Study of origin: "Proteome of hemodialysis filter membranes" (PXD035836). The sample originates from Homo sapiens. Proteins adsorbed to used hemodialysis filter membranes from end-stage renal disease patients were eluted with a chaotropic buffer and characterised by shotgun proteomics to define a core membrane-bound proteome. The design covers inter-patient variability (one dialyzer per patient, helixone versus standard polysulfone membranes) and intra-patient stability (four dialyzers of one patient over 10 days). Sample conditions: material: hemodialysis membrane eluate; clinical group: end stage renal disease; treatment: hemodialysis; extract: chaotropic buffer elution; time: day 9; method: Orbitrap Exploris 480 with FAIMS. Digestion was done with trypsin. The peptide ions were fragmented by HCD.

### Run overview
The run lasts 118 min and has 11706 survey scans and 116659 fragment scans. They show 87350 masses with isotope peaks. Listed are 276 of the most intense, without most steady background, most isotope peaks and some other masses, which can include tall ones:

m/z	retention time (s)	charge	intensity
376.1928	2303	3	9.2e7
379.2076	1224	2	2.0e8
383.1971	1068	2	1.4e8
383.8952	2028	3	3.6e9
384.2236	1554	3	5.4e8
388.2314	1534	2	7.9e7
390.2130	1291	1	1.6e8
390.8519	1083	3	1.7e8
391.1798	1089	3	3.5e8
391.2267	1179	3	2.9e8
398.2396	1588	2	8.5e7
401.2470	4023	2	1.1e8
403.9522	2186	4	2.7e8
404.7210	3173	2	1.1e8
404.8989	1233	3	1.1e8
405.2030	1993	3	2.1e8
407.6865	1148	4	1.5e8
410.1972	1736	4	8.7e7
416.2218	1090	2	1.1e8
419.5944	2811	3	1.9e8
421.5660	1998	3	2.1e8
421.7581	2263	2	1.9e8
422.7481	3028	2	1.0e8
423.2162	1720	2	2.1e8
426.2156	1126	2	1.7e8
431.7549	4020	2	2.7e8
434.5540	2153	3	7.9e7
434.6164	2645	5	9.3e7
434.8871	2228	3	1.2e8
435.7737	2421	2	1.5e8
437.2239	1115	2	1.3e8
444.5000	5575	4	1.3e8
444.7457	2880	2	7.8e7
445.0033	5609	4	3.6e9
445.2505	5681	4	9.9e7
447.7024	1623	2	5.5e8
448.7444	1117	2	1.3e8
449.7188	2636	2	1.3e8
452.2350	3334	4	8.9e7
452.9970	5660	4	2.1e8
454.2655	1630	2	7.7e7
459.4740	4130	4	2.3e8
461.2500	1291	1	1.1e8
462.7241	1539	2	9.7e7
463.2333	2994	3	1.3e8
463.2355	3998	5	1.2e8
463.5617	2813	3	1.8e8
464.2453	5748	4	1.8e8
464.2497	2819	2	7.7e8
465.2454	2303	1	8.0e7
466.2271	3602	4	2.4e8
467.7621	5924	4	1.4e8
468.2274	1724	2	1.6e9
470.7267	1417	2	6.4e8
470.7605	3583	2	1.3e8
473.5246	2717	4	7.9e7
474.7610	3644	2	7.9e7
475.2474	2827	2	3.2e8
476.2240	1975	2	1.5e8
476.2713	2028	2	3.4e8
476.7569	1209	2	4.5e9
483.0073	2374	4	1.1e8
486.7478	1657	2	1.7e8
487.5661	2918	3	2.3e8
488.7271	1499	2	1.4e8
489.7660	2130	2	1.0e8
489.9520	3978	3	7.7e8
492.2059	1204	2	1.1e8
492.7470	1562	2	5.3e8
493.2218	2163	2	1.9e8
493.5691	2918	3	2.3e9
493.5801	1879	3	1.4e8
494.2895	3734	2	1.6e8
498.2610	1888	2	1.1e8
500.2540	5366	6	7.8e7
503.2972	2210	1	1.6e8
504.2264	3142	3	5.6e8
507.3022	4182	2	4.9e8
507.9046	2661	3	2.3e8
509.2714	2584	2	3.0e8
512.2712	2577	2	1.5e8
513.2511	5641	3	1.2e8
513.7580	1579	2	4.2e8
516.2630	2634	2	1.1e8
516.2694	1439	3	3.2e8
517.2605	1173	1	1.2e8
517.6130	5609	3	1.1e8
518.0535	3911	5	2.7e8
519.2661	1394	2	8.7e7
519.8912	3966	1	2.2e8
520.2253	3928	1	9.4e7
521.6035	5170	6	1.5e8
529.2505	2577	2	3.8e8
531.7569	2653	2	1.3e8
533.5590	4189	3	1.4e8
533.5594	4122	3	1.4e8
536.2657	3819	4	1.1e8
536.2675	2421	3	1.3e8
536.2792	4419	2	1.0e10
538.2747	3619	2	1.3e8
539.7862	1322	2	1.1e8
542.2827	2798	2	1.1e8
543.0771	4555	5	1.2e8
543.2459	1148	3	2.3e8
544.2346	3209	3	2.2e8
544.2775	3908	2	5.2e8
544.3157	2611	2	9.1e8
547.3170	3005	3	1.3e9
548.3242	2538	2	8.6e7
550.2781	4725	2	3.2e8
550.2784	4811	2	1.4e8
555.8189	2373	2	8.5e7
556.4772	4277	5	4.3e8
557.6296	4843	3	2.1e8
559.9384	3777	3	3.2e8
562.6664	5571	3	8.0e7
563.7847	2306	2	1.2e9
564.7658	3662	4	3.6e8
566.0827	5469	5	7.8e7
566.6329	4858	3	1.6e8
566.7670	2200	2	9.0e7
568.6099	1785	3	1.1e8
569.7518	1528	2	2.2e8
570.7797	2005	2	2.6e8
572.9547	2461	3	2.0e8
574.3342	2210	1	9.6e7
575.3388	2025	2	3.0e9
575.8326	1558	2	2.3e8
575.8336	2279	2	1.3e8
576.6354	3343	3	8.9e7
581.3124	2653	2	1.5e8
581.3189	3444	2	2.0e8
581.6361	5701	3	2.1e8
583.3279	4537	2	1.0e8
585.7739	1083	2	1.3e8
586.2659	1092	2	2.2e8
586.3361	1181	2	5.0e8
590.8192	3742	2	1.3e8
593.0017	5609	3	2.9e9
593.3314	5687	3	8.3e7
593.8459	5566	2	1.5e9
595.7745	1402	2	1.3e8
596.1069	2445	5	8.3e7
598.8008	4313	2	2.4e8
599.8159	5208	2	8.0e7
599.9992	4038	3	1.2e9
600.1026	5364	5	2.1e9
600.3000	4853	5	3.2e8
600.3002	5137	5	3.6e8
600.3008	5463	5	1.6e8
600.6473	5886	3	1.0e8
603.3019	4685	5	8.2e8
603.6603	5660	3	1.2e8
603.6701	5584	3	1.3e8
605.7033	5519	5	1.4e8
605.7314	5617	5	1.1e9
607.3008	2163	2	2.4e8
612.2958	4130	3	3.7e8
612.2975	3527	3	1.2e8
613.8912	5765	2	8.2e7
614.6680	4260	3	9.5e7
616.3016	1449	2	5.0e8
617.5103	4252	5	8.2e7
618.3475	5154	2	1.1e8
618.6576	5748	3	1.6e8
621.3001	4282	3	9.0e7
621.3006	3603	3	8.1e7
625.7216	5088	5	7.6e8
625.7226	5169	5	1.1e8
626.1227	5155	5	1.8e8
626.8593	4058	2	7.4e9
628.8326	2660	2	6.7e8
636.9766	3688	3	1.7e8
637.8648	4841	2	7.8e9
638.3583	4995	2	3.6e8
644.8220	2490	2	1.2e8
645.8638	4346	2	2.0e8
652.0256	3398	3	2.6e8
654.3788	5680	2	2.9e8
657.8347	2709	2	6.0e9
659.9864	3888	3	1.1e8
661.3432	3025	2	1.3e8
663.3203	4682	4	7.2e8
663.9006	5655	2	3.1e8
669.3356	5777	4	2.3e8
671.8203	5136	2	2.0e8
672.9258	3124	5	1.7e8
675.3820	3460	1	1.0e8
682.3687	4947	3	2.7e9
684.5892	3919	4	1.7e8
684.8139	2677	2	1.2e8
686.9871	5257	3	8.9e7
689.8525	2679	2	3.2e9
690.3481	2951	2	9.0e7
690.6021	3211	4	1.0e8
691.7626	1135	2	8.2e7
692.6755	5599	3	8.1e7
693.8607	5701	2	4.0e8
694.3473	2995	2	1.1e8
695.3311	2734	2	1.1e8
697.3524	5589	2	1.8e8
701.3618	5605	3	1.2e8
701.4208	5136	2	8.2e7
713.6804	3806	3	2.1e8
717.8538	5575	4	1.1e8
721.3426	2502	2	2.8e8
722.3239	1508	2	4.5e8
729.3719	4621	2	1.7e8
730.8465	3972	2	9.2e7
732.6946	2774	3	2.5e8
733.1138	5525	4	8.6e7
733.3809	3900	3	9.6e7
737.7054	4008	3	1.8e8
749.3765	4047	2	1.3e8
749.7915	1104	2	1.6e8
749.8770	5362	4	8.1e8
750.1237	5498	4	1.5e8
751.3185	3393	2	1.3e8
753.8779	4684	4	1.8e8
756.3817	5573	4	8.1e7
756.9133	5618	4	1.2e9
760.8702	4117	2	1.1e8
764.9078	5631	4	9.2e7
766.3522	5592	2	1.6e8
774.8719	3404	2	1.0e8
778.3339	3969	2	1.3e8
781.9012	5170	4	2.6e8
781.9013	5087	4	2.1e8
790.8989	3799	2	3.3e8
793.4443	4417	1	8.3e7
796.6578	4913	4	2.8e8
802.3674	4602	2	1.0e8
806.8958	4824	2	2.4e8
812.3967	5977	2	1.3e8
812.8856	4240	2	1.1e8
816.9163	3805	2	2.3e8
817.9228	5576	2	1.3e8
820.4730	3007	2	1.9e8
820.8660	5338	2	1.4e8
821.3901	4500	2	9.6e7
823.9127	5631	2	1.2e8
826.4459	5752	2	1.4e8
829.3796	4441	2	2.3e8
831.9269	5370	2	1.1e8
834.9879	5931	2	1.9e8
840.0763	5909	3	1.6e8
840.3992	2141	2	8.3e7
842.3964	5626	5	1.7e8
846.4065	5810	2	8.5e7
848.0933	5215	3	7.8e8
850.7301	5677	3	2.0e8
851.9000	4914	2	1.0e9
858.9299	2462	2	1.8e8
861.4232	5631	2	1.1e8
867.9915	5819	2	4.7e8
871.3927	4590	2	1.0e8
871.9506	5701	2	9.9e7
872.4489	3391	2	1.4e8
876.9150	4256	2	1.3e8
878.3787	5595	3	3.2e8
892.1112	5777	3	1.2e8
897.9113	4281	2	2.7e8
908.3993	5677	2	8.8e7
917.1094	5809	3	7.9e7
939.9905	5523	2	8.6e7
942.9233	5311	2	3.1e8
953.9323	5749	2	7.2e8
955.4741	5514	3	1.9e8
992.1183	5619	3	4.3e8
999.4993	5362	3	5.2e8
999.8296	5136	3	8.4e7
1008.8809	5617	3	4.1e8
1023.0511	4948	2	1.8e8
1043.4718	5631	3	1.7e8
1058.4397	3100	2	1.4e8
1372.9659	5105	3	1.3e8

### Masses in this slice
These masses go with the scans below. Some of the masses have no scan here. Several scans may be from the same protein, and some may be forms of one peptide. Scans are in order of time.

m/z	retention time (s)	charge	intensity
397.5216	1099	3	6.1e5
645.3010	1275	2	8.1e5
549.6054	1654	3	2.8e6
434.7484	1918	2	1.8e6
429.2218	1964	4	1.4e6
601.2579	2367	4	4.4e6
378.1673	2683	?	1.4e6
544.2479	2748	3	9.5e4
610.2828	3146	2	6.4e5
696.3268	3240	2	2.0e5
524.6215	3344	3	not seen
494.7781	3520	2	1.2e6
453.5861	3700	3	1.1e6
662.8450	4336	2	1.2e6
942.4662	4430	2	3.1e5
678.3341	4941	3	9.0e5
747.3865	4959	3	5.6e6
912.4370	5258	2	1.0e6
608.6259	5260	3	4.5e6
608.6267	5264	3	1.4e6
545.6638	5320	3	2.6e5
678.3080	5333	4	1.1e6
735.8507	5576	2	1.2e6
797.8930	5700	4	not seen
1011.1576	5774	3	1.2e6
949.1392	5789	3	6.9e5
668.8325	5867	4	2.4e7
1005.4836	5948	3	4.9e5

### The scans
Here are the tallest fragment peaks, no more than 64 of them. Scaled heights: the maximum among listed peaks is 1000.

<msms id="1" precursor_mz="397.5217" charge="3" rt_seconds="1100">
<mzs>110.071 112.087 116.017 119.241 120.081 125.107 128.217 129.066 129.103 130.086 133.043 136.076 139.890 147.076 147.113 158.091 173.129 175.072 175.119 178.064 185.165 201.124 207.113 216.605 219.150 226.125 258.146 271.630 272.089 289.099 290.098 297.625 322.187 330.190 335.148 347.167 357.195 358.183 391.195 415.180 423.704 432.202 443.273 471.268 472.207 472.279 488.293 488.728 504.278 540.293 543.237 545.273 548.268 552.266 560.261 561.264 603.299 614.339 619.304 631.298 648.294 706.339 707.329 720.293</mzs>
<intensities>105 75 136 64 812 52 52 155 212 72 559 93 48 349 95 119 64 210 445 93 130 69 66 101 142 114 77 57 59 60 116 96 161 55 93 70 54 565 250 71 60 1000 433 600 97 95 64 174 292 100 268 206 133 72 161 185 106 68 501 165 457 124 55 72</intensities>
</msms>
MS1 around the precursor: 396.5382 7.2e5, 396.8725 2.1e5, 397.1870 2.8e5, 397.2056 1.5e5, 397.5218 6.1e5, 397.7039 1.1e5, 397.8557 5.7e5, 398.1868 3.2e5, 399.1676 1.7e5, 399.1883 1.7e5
Matched peaks: y1 at 175.119, y2 at 335.148, y3 at 432.202, y3^2+ at 216.605, y4 at 560.261, y5 at 720.293, b4 at 358.183, b5 at 471.268, b6 at 631.298, y1-NH3 at 158.091, y3-NH3 at 415.180, y4-NH3 at 543.237, a4 at 330.190, a5 at 443.273, a6 at 603.299, imm(R-NH3) at 112.087, imm(C(cam)) at 133.043
Top hit: RSGGLC[+57.0215]QPC[+57.0215]R (confidence 99%)

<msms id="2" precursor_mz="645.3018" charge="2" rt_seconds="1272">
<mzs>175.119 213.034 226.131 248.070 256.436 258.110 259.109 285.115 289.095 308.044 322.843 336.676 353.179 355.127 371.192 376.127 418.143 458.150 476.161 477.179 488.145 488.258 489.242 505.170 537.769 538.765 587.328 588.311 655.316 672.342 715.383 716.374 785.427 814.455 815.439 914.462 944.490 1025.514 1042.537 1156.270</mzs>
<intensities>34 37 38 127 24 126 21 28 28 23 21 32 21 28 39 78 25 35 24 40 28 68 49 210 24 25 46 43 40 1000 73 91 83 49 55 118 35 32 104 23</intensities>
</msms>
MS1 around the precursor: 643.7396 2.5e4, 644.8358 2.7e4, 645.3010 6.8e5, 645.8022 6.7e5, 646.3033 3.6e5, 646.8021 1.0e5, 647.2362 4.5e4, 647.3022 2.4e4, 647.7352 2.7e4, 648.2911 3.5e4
Matched peaks: y1 at 175.119, y6 at 672.342, y6^2+ at 336.676, y7 at 785.427, y8 at 914.462, y9 at 1042.537, b2 at 248.070, b3 at 376.127, b4 at 505.170, y6-NH3 at 655.316, y9-NH3 at 1025.514, b4-NH3 at 488.145, a4 at 477.179, int QE at 258.110, int C[+57.0215]Q at 289.095, int QEI-H2O at 353.179, int QEI at 371.192
Top hit: SC[+57.0215]QEIPGQQSR (confidence 99%)

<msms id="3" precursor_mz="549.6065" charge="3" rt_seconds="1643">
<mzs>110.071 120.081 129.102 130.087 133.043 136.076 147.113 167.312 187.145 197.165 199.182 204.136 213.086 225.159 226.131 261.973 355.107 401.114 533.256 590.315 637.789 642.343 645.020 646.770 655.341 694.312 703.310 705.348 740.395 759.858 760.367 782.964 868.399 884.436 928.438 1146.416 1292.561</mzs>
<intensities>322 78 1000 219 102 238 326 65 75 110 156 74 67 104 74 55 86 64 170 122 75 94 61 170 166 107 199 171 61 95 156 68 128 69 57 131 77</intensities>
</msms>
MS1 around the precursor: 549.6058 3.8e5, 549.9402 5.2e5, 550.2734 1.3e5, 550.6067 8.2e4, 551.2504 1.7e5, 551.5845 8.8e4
Matched peaks: y1 at 147.113, y5 at 590.315, y6 at 705.348, y7 at 868.399, y11 at 1292.561, y11^2+ at 646.770, y12^2+ at 703.310, y13^2+ at 759.858, b6 at 642.343, b12^2+ at 694.312, y1-H2O at 129.102, y1-NH3 at 130.087, b2-NH3 at 225.159, imm(H) at 110.071, imm(Y) at 136.076
Top hit: KLIGDDHYDSENIK (confidence 99%)

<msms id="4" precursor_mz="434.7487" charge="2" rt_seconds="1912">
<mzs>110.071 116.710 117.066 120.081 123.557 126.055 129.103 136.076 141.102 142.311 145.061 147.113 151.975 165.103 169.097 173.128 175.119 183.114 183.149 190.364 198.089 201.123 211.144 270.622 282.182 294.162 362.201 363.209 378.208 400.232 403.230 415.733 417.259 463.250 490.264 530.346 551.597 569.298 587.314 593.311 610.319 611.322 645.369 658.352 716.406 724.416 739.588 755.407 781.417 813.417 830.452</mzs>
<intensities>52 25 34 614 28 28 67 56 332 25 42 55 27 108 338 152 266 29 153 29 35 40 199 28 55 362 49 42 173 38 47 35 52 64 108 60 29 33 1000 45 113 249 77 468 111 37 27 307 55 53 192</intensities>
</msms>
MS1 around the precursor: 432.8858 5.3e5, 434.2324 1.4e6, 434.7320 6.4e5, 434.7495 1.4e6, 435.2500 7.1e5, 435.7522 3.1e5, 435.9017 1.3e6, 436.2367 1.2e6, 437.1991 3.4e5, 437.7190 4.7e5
Matched peaks: y1 at 175.119, y3 at 403.230, y4 at 490.264, y5 at 587.314, y5^2+ at 294.162, y6 at 658.352, y7 at 755.407, y7^2+ at 378.208, b2 at 211.144, b3 at 282.182, y5-H2O at 569.298, a2 at 183.149, int PA-CO at 141.102, int PA at 169.097, int SI-CO at 173.128, int SI-H2O at 183.114, int SI at 201.123
Top hit: LPAPSIDR (confidence 99%)

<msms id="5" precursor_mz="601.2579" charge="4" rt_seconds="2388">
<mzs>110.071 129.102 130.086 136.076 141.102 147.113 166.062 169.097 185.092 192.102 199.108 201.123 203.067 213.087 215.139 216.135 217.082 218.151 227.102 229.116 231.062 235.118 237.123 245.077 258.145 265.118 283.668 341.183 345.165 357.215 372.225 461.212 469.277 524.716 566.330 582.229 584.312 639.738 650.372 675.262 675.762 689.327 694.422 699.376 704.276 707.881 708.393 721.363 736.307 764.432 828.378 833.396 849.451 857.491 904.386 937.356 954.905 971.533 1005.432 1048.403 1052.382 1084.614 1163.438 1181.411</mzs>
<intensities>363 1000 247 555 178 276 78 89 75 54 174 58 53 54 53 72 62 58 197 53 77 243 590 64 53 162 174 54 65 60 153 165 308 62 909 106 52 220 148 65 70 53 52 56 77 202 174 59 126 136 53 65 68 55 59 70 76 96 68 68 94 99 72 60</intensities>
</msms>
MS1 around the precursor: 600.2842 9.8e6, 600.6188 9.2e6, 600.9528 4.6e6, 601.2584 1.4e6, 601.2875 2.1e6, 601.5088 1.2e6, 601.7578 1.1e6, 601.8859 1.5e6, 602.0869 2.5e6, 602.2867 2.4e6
Matched peaks: y1 at 147.113, b2 at 229.116, b11 at 1048.403, b12 at 1163.438, y1-H2O at 129.102, y1-NH3 at 130.086, a2 at 201.123, a3 at 258.145
Top hit: DLGSTEDGDGTDDFLTDKEDEK (confidence 60%); or none of these (confidence 40%)
Probably co-isolated: APEPHVEEDDDDELDSKLNYKPPPQK, 5+, precursor 601.89. Ions: b2 at 169.097, y3 at 372.225, y4 at 469.277, y5 at 566.330, y6 at 694.422, y7 at 857.491, y8 at 971.533, y9 at 1084.614

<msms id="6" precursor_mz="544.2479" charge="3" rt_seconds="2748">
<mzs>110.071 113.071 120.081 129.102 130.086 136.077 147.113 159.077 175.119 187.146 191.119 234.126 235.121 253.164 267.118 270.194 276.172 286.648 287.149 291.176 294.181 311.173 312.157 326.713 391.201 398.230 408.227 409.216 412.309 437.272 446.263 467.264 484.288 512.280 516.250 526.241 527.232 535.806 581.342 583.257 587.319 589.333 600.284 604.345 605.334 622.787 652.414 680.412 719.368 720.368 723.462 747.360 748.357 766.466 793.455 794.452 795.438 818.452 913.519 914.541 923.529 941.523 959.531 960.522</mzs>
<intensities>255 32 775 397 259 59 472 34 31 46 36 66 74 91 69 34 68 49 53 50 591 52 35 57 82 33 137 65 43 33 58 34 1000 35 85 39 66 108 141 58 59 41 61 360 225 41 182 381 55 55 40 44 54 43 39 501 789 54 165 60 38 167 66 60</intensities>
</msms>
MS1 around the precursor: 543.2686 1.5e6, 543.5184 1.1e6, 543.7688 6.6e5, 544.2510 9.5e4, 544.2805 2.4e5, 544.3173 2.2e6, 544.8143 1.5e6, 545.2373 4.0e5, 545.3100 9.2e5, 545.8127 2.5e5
Matched peaks: -
Top hit: no peptide assigned
Several fragments fit a peptide of similar m/z: LRVDPVNFK, 2+, precursor 544.32. Ions: y1 at 147.113, b2 at 270.194, y2 at 294.181, y3 at 408.227, b4 at 484.288, b5 at 581.342, y5 at 604.345, b6 at 680.412, y6 at 719.368, b7 at 794.452, b8 at 941.523

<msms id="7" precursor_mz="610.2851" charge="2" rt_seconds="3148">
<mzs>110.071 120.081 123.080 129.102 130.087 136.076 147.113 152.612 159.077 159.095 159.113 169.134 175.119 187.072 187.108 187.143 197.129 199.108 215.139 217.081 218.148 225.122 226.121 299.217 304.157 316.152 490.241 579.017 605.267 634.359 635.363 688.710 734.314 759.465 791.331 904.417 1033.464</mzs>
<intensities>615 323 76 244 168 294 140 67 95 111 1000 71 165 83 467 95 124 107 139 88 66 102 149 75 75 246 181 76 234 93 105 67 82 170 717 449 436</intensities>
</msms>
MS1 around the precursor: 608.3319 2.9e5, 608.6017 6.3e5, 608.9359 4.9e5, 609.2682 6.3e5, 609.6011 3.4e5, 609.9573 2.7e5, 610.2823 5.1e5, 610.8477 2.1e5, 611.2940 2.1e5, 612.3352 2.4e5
Matched peaks: y1 at 175.119, y2 at 304.157, y3 at 490.241, y4 at 605.267, y5 at 734.314, y6 at 791.331, y7 at 904.417, y8 at 1033.464, b2 at 187.108, b3 at 316.152, a2 at 159.113, int GE-CO at 159.077, int GE at 187.072
Top hit: SVELGEDWER (confidence 99%)

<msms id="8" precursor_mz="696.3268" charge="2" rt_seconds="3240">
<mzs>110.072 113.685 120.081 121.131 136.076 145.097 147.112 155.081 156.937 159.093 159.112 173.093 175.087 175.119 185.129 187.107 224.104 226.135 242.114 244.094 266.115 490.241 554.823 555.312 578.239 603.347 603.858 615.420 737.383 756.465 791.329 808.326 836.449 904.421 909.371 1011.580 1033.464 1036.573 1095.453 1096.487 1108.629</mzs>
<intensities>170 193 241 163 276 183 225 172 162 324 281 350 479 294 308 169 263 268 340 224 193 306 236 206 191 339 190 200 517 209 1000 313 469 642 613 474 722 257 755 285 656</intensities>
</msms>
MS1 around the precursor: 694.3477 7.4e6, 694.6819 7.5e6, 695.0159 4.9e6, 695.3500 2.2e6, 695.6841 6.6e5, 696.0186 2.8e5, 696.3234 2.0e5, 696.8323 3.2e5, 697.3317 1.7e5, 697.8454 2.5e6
Against scan 7, the neutral mass is about 172.08 Da heavier. Shared peaks include scan 7's y1, y3, y6, y7 and y8.
Matched peaks: y1 at 175.119, y3 at 490.241, y6 at 791.329, y7 at 904.421, y8 at 1033.464, b2 at 173.093, b2-H2O at 155.081, b3-H2O at 242.114, a2 at 145.097, imm(W) at 159.093
Top hit: ATSVELGEDWER (confidence 99%)

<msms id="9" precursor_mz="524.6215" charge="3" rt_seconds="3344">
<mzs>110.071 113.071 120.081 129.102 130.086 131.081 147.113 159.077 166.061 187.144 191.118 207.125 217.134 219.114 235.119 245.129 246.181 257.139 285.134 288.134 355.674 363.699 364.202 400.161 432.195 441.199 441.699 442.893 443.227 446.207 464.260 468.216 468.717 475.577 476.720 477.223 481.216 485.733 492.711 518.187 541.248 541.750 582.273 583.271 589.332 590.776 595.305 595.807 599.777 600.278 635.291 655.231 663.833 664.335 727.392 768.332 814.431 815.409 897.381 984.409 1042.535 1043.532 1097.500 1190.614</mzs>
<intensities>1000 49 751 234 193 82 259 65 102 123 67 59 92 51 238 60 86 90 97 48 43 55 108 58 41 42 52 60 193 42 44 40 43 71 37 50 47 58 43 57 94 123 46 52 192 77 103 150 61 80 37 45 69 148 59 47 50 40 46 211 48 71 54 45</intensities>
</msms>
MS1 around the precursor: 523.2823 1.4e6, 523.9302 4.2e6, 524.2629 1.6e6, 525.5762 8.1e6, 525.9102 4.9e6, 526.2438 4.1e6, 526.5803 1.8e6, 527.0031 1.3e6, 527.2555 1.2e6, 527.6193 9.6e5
Matched peaks: y1 at 147.113, y2 at 246.181, b6 at 814.431, b7^2+ at 464.260, b8 at 1042.535, b9^2+ at 595.305, b10^2+ at 663.833, y1-H2O at 129.102, y1-NH3 at 130.086, y4-NH3^2+ at 257.139, int DFH at 400.161, imm(H) at 110.071, imm(F) at 120.081, b9^2+ isotope at 595.807
Top hit: LYFPRHLDFHVK (confidence 99%)

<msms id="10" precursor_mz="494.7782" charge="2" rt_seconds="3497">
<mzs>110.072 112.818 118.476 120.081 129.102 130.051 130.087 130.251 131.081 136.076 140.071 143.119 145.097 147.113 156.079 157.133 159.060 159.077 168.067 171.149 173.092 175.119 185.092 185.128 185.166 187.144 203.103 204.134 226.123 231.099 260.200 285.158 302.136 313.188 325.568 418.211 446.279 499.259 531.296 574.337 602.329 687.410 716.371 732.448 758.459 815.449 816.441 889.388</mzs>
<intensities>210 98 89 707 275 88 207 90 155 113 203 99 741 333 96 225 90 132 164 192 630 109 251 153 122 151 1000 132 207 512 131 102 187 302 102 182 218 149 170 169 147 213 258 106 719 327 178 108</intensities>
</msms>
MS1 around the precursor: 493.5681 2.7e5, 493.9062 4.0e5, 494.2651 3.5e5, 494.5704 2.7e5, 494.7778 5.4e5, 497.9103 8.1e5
Matched peaks: y1 at 147.113, y2 at 260.200, y3 at 446.279, y4 at 574.337, y6 at 758.459, b2 at 231.099, b3 at 302.136, y1-H2O at 129.102, y1-NH3 at 130.087, a2 at 203.103, int AIQ at 313.188
Top hit: TEAIQWIK (confidence 99%)

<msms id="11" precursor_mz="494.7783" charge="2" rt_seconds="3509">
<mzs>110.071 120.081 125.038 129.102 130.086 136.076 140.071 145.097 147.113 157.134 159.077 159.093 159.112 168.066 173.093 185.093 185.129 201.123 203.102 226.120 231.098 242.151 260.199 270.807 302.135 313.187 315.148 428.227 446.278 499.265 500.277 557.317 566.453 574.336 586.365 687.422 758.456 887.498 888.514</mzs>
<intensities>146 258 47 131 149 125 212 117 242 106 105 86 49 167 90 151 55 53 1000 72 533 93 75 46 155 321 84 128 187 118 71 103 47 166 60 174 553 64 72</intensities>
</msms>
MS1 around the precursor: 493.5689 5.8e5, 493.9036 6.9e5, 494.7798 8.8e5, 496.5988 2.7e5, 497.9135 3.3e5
Same precursor as scan 10 and at about the same time. Recurring here: that scan's b2, b3, y1, y2, y3, y4 and y6.
Matched peaks: y1 at 147.113, y2 at 260.199, y3 at 446.278, y4 at 574.336, y5 at 687.422, y6 at 758.456, y7 at 887.498, b2 at 231.098, b3 at 302.135, y1-H2O at 129.102, y1-NH3 at 130.086, y4-NH3 at 557.317, a2 at 203.102, int AI-CO at 157.134, int AI at 185.129, int IQ at 242.151, int AIQ at 313.187, int QW at 315.148, int IQW at 428.227, int AIQW at 499.265, imm(W) at 159.093
Top hit: TEAIQWIK (confidence 99%)

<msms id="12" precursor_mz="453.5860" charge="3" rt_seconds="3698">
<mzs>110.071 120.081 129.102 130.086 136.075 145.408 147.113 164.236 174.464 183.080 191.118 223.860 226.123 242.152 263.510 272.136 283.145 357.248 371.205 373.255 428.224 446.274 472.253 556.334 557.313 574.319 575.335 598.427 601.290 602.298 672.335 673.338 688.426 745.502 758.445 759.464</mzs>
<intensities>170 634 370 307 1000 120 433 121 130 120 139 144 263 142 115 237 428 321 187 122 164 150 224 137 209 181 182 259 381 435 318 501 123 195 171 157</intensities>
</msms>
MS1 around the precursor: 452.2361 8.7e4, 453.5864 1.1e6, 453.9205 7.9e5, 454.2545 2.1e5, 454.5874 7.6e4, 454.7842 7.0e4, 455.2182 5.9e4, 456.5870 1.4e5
Compared with scan 11, the neutral mass is about 370.19 Da heavier. Recurring here: that scan's y1 and y3. Shifted by that mass: that scan's b2 to 601.290 (b5 here), b3 to 672.335 (b6 here).
Matched peaks: y1 at 147.113, y3 at 446.274, b2 at 272.136, b3 at 371.205, b4 at 472.253, b5 at 601.290, b6 at 672.335, y1-H2O at 129.102, y1-NH3 at 130.086, y4-NH3 at 557.313
Top hit: RDVTEAIQWIK (confidence 99%)

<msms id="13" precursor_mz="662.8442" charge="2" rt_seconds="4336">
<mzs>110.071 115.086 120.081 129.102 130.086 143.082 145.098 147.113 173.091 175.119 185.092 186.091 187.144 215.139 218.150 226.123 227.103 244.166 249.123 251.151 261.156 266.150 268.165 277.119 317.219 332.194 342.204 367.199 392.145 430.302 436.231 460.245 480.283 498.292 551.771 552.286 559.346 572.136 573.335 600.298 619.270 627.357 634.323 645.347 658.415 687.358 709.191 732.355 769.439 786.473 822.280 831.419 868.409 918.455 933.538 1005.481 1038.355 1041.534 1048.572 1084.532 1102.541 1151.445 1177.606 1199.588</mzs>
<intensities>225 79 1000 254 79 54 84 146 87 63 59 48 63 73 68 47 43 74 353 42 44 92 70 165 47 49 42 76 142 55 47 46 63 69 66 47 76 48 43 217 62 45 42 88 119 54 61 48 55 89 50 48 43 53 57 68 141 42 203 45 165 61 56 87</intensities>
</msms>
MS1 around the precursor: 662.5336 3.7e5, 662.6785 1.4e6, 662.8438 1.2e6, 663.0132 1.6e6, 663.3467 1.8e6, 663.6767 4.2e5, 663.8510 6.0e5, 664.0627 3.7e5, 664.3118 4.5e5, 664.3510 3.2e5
Matched peaks: y1 at 147.113, y2 at 218.150, y3 at 317.219, y4 at 430.302, y5 at 559.346, y6 at 658.415, y7 at 786.473, y8 at 933.538, y9 at 1048.572, y10 at 1177.606, b2 at 277.119, b3 at 392.145, y1-H2O at 129.102, y1-NH3 at 130.086, y7-NH3 at 769.439, a2 at 249.123, int VEL at 342.204, imm(F) at 120.081
Top hit: FEDFQVELVAK (confidence 99%)
Probably co-isolated: AAPSVTLFPPSSEELQANK, 3+, precursor 662.68. Ions: b2 at 143.082, y2 at 261.156, y3 at 332.194, y5 at 573.335, y7 at 831.419, y8 at 918.455, y9 at 1005.481, y10 at 1102.541, y11 at 1199.588

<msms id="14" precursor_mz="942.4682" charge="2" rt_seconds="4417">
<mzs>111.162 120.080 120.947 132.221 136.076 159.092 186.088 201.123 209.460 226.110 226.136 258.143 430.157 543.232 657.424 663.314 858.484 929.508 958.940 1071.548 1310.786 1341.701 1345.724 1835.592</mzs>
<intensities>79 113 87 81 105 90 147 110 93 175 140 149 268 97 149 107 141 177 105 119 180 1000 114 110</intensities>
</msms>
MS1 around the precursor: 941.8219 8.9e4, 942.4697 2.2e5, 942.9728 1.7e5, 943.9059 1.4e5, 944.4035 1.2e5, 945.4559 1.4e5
Matched peaks: y9 at 929.508, y13 at 1341.701, b2 at 186.088, b4 at 430.157
Top hit: NADELPTDVAGGEVLLDR (confidence 90%)

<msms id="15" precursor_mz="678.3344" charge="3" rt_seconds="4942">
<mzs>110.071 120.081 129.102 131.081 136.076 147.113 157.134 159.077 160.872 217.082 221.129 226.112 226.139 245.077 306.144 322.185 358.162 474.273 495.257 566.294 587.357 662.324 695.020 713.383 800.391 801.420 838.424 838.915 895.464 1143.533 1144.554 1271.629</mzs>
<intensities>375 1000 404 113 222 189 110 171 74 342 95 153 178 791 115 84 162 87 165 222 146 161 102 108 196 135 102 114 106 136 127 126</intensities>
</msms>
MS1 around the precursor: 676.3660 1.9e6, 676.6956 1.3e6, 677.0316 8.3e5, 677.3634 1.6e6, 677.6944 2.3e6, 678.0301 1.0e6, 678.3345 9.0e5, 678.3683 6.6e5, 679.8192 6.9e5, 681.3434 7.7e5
Matched peaks: y1 at 147.113, y4 at 495.257, y5 at 566.294, y7 at 800.391, y10 at 1143.533, y11 at 1271.629, y15^2+ at 838.424, b2 at 245.077, b3 at 358.162, y1-H2O at 129.102, y8-H2O at 895.464, a2 at 217.082, int GT-CO at 131.081, int GT at 159.077, int FGT at 306.144, imm(F) at 120.081, imm(Y) at 136.076
Top hit: DELFGTVKDDLSFAGYQK (confidence 90%)

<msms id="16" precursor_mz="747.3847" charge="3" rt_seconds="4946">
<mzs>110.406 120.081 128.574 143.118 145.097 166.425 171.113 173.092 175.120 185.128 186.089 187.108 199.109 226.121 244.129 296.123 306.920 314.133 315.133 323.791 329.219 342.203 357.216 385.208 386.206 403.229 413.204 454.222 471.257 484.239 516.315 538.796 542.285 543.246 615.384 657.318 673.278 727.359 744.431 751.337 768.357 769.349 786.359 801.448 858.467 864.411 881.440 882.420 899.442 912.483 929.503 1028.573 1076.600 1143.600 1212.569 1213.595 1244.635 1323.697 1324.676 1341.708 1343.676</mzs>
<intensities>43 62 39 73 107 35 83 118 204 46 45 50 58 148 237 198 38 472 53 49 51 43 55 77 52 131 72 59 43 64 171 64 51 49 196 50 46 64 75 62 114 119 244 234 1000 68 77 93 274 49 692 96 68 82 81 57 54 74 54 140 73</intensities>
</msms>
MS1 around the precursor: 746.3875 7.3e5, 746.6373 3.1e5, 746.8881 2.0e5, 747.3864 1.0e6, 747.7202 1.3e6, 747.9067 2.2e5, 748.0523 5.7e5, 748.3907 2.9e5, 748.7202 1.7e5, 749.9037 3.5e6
Compared with scan 14, the neutral mass is about 356.21 Da heavier. Recurring here: that scan's y9 and y13. Shifted by that mass: that scan's b2 to 542.285 (b6 here), b4 to 786.359 (b8 here).
Matched peaks: y1 at 175.120, y3 at 403.229, y4 at 516.315, y5 at 615.384, y6 at 744.431, y7 at 801.448, y8 at 858.467, y9 at 929.503, y10 at 1028.573, y11 at 1143.600, y12 at 1244.635, y13 at 1341.708, b2 at 173.092, b3 at 244.129, b4 at 357.216, b5 at 471.257, b6 at 542.285, b7 at 657.318, b8 at 786.359, b9 at 899.442, b12 at 1212.569, y3-NH3 at 386.206, y9-NH3 at 912.483, y13-H2O at 1323.697, y13-NH3 at 1324.676, b3-H2O at 226.121, b5-NH3 at 454.222, b8-H2O at 768.357, b8-NH3 at 769.349, b9-H2O at 881.440, b9-NH3 at 882.420, a2 at 145.097, a4 at 329.219, int VA-CO at 143.118, int VA at 171.113, int AI at 185.128, int NA at 186.089, int PT at 199.109, int PTD-H2O at 296.123, int PTD at 314.133, int AGGE at 315.133, int EVL at 342.203, int PTDV at 413.204, int PTDVA at 484.239
Top hit: TAAINADELPTDVAGGEVLLDR (confidence 99%)

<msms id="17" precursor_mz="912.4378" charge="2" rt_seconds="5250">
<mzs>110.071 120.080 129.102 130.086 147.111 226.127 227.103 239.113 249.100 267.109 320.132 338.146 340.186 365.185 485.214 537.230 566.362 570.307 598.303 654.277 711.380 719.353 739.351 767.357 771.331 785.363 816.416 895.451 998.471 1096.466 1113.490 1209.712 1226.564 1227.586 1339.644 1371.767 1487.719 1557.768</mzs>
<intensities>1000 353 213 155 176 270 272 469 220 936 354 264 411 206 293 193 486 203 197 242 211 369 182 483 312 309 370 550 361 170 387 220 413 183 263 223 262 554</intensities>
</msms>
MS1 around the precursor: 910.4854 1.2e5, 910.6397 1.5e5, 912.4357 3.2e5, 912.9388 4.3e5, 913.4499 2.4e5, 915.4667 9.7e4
Matched peaks: y1 at 147.111, y3 at 365.185, y5 at 537.230, y7 at 771.331, y9 at 998.471, y10 at 1113.490, y11 at 1226.564, y12 at 1339.644, y14 at 1557.768, b2 at 267.109, b3 at 338.146, b4 at 485.214, b5 at 598.303, b6 at 711.380, y1-H2O at 129.102, y1-NH3 at 130.086, y10-NH3 at 1096.466, b2-H2O at 249.100, b3-H2O at 320.132, a2 at 239.113, imm(H) at 110.071, imm(F) at 120.080
Top hit: HEAFLLDLNSFGDSMK (confidence 99%)

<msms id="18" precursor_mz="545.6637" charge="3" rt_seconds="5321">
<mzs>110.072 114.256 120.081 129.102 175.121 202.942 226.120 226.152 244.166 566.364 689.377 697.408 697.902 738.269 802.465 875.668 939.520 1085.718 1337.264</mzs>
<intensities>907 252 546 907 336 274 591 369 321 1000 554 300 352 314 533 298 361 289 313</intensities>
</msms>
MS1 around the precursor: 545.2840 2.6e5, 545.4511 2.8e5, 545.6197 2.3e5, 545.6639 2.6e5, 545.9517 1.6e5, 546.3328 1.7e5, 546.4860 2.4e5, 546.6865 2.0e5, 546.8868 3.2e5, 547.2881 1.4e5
Matched peaks: y1 at 175.121, y5 at 689.377, y6 at 802.465, y7 at 939.520, y11^2+ at 697.408, b5-NH3 at 566.364, imm(H) at 110.072
Top hit: KLLDLLHLQLIC[+57.0215]R (confidence 90%)

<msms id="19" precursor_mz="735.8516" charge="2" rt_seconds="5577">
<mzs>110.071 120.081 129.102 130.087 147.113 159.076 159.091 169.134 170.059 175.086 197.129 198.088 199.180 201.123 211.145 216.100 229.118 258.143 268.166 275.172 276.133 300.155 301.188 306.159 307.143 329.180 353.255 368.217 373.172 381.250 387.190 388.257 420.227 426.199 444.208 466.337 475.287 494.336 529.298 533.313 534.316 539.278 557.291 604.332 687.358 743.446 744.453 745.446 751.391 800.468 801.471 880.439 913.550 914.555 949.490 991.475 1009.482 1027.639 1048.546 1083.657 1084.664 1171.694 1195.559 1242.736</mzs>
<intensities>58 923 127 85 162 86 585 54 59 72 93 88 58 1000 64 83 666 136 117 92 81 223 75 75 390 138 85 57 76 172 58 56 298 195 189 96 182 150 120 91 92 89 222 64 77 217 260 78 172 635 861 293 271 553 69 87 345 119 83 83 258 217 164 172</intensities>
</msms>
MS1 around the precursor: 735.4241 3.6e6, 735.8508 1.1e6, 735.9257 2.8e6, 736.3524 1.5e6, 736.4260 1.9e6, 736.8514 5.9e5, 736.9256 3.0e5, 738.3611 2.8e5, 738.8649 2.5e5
Matched peaks: y1 at 147.113, y2 at 275.172, y3 at 388.257, y4 at 475.287, y5 at 604.332, y6 at 751.391, y7 at 880.439, y8 at 1009.482, y9 at 1195.559, b3 at 276.133, y1-H2O at 129.102, y1-NH3 at 130.087, y2-NH3 at 258.143, y8-H2O at 991.475, b4-H2O at 444.208, int SLQ at 329.180, imm(F) at 120.081, imm(W) at 159.091
Top hit: AGFWEEFESLQK (confidence 99%)
Probably co-isolated: DIASGLIGPLIIC[+57.0215]K, 2+, precursor 735.43. Ions: b2 at 229.118, b3 at 300.155, y2 at 307.143, y3 at 420.227, y4 at 533.313, b6 at 557.291, y6 at 743.446, y7 at 800.468, y8 at 913.550, y10 at 1083.657

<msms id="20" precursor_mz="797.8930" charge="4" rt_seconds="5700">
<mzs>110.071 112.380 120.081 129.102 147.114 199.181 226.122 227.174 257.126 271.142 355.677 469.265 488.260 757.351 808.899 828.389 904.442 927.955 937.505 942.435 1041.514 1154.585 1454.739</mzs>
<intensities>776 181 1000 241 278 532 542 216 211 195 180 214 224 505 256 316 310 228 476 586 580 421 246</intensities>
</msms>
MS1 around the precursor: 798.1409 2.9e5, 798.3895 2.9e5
Matched peaks: y7 at 904.442, y9 at 1154.585, y13^2+ at 808.899, b6 at 757.351, b7 at 828.389, b8 at 942.435, b9 at 1041.514, y15-H2O^2+ at 927.955, int QQ at 257.126, imm(H) at 110.071, imm(F) at 120.081
Top hit: RQN[+0.9840]DLEANVQFQQYLADLHEAETWIR (confidence 65%); or RQ[+0.9840]NDLEANVQFQQYLADLHEAETWIR (confidence 25%)
Localization is not certain.

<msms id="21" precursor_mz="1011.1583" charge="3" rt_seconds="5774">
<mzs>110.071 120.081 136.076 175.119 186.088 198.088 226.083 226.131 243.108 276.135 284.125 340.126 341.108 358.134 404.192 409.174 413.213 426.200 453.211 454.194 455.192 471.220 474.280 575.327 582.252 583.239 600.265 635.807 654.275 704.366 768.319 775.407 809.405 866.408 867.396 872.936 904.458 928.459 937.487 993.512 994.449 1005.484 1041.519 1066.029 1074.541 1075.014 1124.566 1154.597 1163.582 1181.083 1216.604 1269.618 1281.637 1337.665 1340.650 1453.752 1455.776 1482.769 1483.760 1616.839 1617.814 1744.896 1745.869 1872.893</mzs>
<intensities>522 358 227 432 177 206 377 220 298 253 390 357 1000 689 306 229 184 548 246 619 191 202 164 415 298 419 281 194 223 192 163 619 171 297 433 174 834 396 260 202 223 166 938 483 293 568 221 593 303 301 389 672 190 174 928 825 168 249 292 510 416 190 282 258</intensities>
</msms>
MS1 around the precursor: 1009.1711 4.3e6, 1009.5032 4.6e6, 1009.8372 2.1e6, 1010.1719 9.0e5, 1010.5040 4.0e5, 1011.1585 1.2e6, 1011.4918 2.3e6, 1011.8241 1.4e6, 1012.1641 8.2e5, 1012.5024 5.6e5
Matched peaks: y1 at 175.119, y3 at 474.280, y4 at 575.327, y5 at 704.366, y6 at 775.407, y7 at 904.458, y8 at 1041.519, y9 at 1154.597, y10 at 1269.618, y11 at 1340.650, y12 at 1453.752, y13 at 1616.839, y14 at 1744.896, y14^2+ at 872.936, y15 at 1872.893, y17^2+ at 1074.541, y19^2+ at 1181.083, y20^2+ at 1216.604, y22^2+ at 1337.665, b2 at 243.108, b3 at 358.134, b4 at 471.220, b5 at 600.265, y15-NH3^2+ at 928.459, y17-NH3^2+ at 1066.029, b2-NH3 at 226.083, b3-H2O at 340.126, b3-NH3 at 341.108, b4-H2O at 453.211, b4-NH3 at 454.194, b5-H2O at 582.252, b5-NH3 at 583.239, b6-NH3 at 654.275, b7-NH3 at 768.319, b8-H2O at 866.408, b8-NH3 at 867.396, b9-H2O at 994.449, precursor-NH3^3+ at 1005.484, int AN at 186.088, int QF at 276.135, int QFQ at 404.192, int ANVQ at 413.213, imm(H) at 110.071, imm(F) at 120.081, imm(Y) at 136.076
Top hit: QNDLEANVQFQQYLADLHEAETWIR (confidence 99%)

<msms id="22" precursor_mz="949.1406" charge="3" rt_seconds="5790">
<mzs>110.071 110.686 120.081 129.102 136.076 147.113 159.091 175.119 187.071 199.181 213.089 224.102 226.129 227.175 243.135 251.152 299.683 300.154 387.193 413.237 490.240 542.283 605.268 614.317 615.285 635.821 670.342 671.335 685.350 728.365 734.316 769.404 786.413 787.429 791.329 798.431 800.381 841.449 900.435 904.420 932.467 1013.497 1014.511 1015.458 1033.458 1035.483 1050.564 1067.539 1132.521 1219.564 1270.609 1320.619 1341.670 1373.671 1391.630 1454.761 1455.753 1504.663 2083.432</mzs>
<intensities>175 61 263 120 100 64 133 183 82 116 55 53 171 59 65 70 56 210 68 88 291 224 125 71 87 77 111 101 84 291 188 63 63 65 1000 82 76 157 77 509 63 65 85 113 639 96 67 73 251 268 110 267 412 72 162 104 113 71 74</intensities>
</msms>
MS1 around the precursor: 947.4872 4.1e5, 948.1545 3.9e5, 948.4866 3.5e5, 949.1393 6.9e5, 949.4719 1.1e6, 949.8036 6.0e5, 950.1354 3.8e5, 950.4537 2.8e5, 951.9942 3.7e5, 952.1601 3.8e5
Against scan 8, this peptide measures about 1453.76 Da heavier. The peaks in common include scan 8's y1, y3, y6, y7 and y8.
Matched peaks: y1 at 175.119, y3 at 490.240, y4 at 605.268, y5 at 734.316, y6 at 791.329, y7 at 904.420, y8 at 1033.458, y9 at 1132.521, y10 at 1219.564, y11 at 1320.619, y12 at 1391.630, b2 at 187.071, b3 at 300.154, b4 at 413.237, b5 at 542.283, b6 at 728.365, b7 at 841.449, b9 at 1013.497, b11 at 1270.609, b11^2+ at 635.821, b12 at 1341.670, b12^2+ at 671.335, b13 at 1454.761, y8-H2O at 1015.458, int IL-CO at 199.181, int IL at 227.175, int LE at 243.135, imm(W) at 159.091, b13 isotope at 1455.753
Top hit: ADILEWIGDKEAIATSVELGEDWER (confidence 99%)

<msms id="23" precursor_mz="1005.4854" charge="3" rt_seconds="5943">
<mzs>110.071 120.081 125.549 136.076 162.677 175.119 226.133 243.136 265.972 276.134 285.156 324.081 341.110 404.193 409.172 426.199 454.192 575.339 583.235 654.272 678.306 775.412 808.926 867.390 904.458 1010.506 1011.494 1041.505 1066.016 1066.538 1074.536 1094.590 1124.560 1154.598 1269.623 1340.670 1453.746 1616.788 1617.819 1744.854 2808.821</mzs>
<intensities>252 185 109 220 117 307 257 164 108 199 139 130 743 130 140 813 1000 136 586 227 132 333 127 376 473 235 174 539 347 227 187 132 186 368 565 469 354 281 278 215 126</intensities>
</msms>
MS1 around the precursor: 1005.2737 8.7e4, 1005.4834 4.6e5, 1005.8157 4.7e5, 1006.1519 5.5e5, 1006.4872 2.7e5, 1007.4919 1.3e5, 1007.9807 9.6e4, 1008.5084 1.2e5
Compared with scan 21, this peptide measures about 17.02 Da lighter. Shared peaks include that scan's y6, y7, y8, y9, y10, y11, y12 and y17^2+. Shifted by that mass: scan 21's b3 to 341.110, b4 to 454.192, b5 to 583.235.
Matched peaks: y1 at 175.119, y4 at 575.339, y6 at 775.412, y7 at 904.458, y8 at 1041.505, y9 at 1154.598, y10 at 1269.623, y11 at 1340.670, y12 at 1453.746, y13 at 1616.788, y14 at 1744.854, y16^2+ at 1010.506, y17^2+ at 1074.536, b3 at 341.110, b4 at 454.192, b5 at 583.235, b6 at 654.272, b8 at 867.390, y17-NH3^2+ at 1066.016, b3-NH3 at 324.081, a4 at 426.199, int LE at 243.136, int QF at 276.134, int ANV at 285.156, int QFQ at 404.193, imm(H) at 110.071, imm(F) at 120.081, imm(Y) at 136.076
Top hit: [-17.0265]-QNDLEANVQFQQYLADLHEAETWIR (confidence 99%)

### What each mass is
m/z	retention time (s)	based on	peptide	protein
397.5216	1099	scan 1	RSGGLC[+57.0215]QPC[+57.0215]R	CFP
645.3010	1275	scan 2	SC[+57.0215]QEIPGQQSR	CFP
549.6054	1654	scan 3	KLIGDDHYDSENIK	SPTA1
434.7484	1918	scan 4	LPAPSIDR	LCP2
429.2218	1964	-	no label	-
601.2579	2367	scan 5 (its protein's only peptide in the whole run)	DLGSTEDGDGTDDFLTDKEDEK (uncertain)	SURF2, if the peptide is right (rests on one peptide)
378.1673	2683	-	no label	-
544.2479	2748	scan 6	no label	-
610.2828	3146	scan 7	SVELGEDWER	SPTA1
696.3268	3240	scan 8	ATSVELGEDWER	SPTA1
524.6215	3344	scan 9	LYFPRHLDFHVK	PRKY
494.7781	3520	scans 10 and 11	TEAIQWIK	SPTA1
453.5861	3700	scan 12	RDVTEAIQWIK	SPTA1
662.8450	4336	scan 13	FEDFQVELVAK	SPTA1
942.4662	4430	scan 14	NADELPTDVAGGEVLLDR	SPTA1
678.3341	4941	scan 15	DELFGTVKDDLSFAGYQK	TWF2
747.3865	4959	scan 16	TAAINADELPTDVAGGEVLLDR	SPTA1
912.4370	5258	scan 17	HEAFLLDLNSFGDSMK	SPTA1
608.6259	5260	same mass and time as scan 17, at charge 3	HEAFLLDLNSFGDSMK	SPTA1
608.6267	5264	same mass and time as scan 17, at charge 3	HEAFLLDLNSFGDSMK	SPTA1
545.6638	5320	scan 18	KLLDLLHLQLIC[+57.0215]R	SPTA1
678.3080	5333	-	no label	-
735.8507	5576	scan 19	AGFWEEFESLQK	PTPN6
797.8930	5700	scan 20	RQN[+0.9840]DLEANVQFQQYLADLHEAETWIR (site uncertain)	SPTA1
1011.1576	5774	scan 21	QNDLEANVQFQQYLADLHEAETWIR	SPTA1
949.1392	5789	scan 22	ADILEWIGDKEAIATSVELGEDWER	SPTA1
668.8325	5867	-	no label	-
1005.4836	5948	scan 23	[-17.0265]-QNDLEANVQFQQYLADLHEAETWIR	SPTA1

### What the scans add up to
- Scans 1 and 2: 2 peptides of Properdin (CFP, P27918). These scans cover residues 67-76 and 336-346 of its 469 residues.
- Scans 3, 7, 8, 10, 11, 12, 13, 14, 16, 17, 18, 20, 21, 22 and 23: 13 peptides of Spectrin alpha chain, erythrocytic 1 (SPTA1, P02549). These scans cover residues 168-192, 200-210, 271-281, 390-411, 541-554, 788-800, 891-916 and 941-956 of its 2419 residues.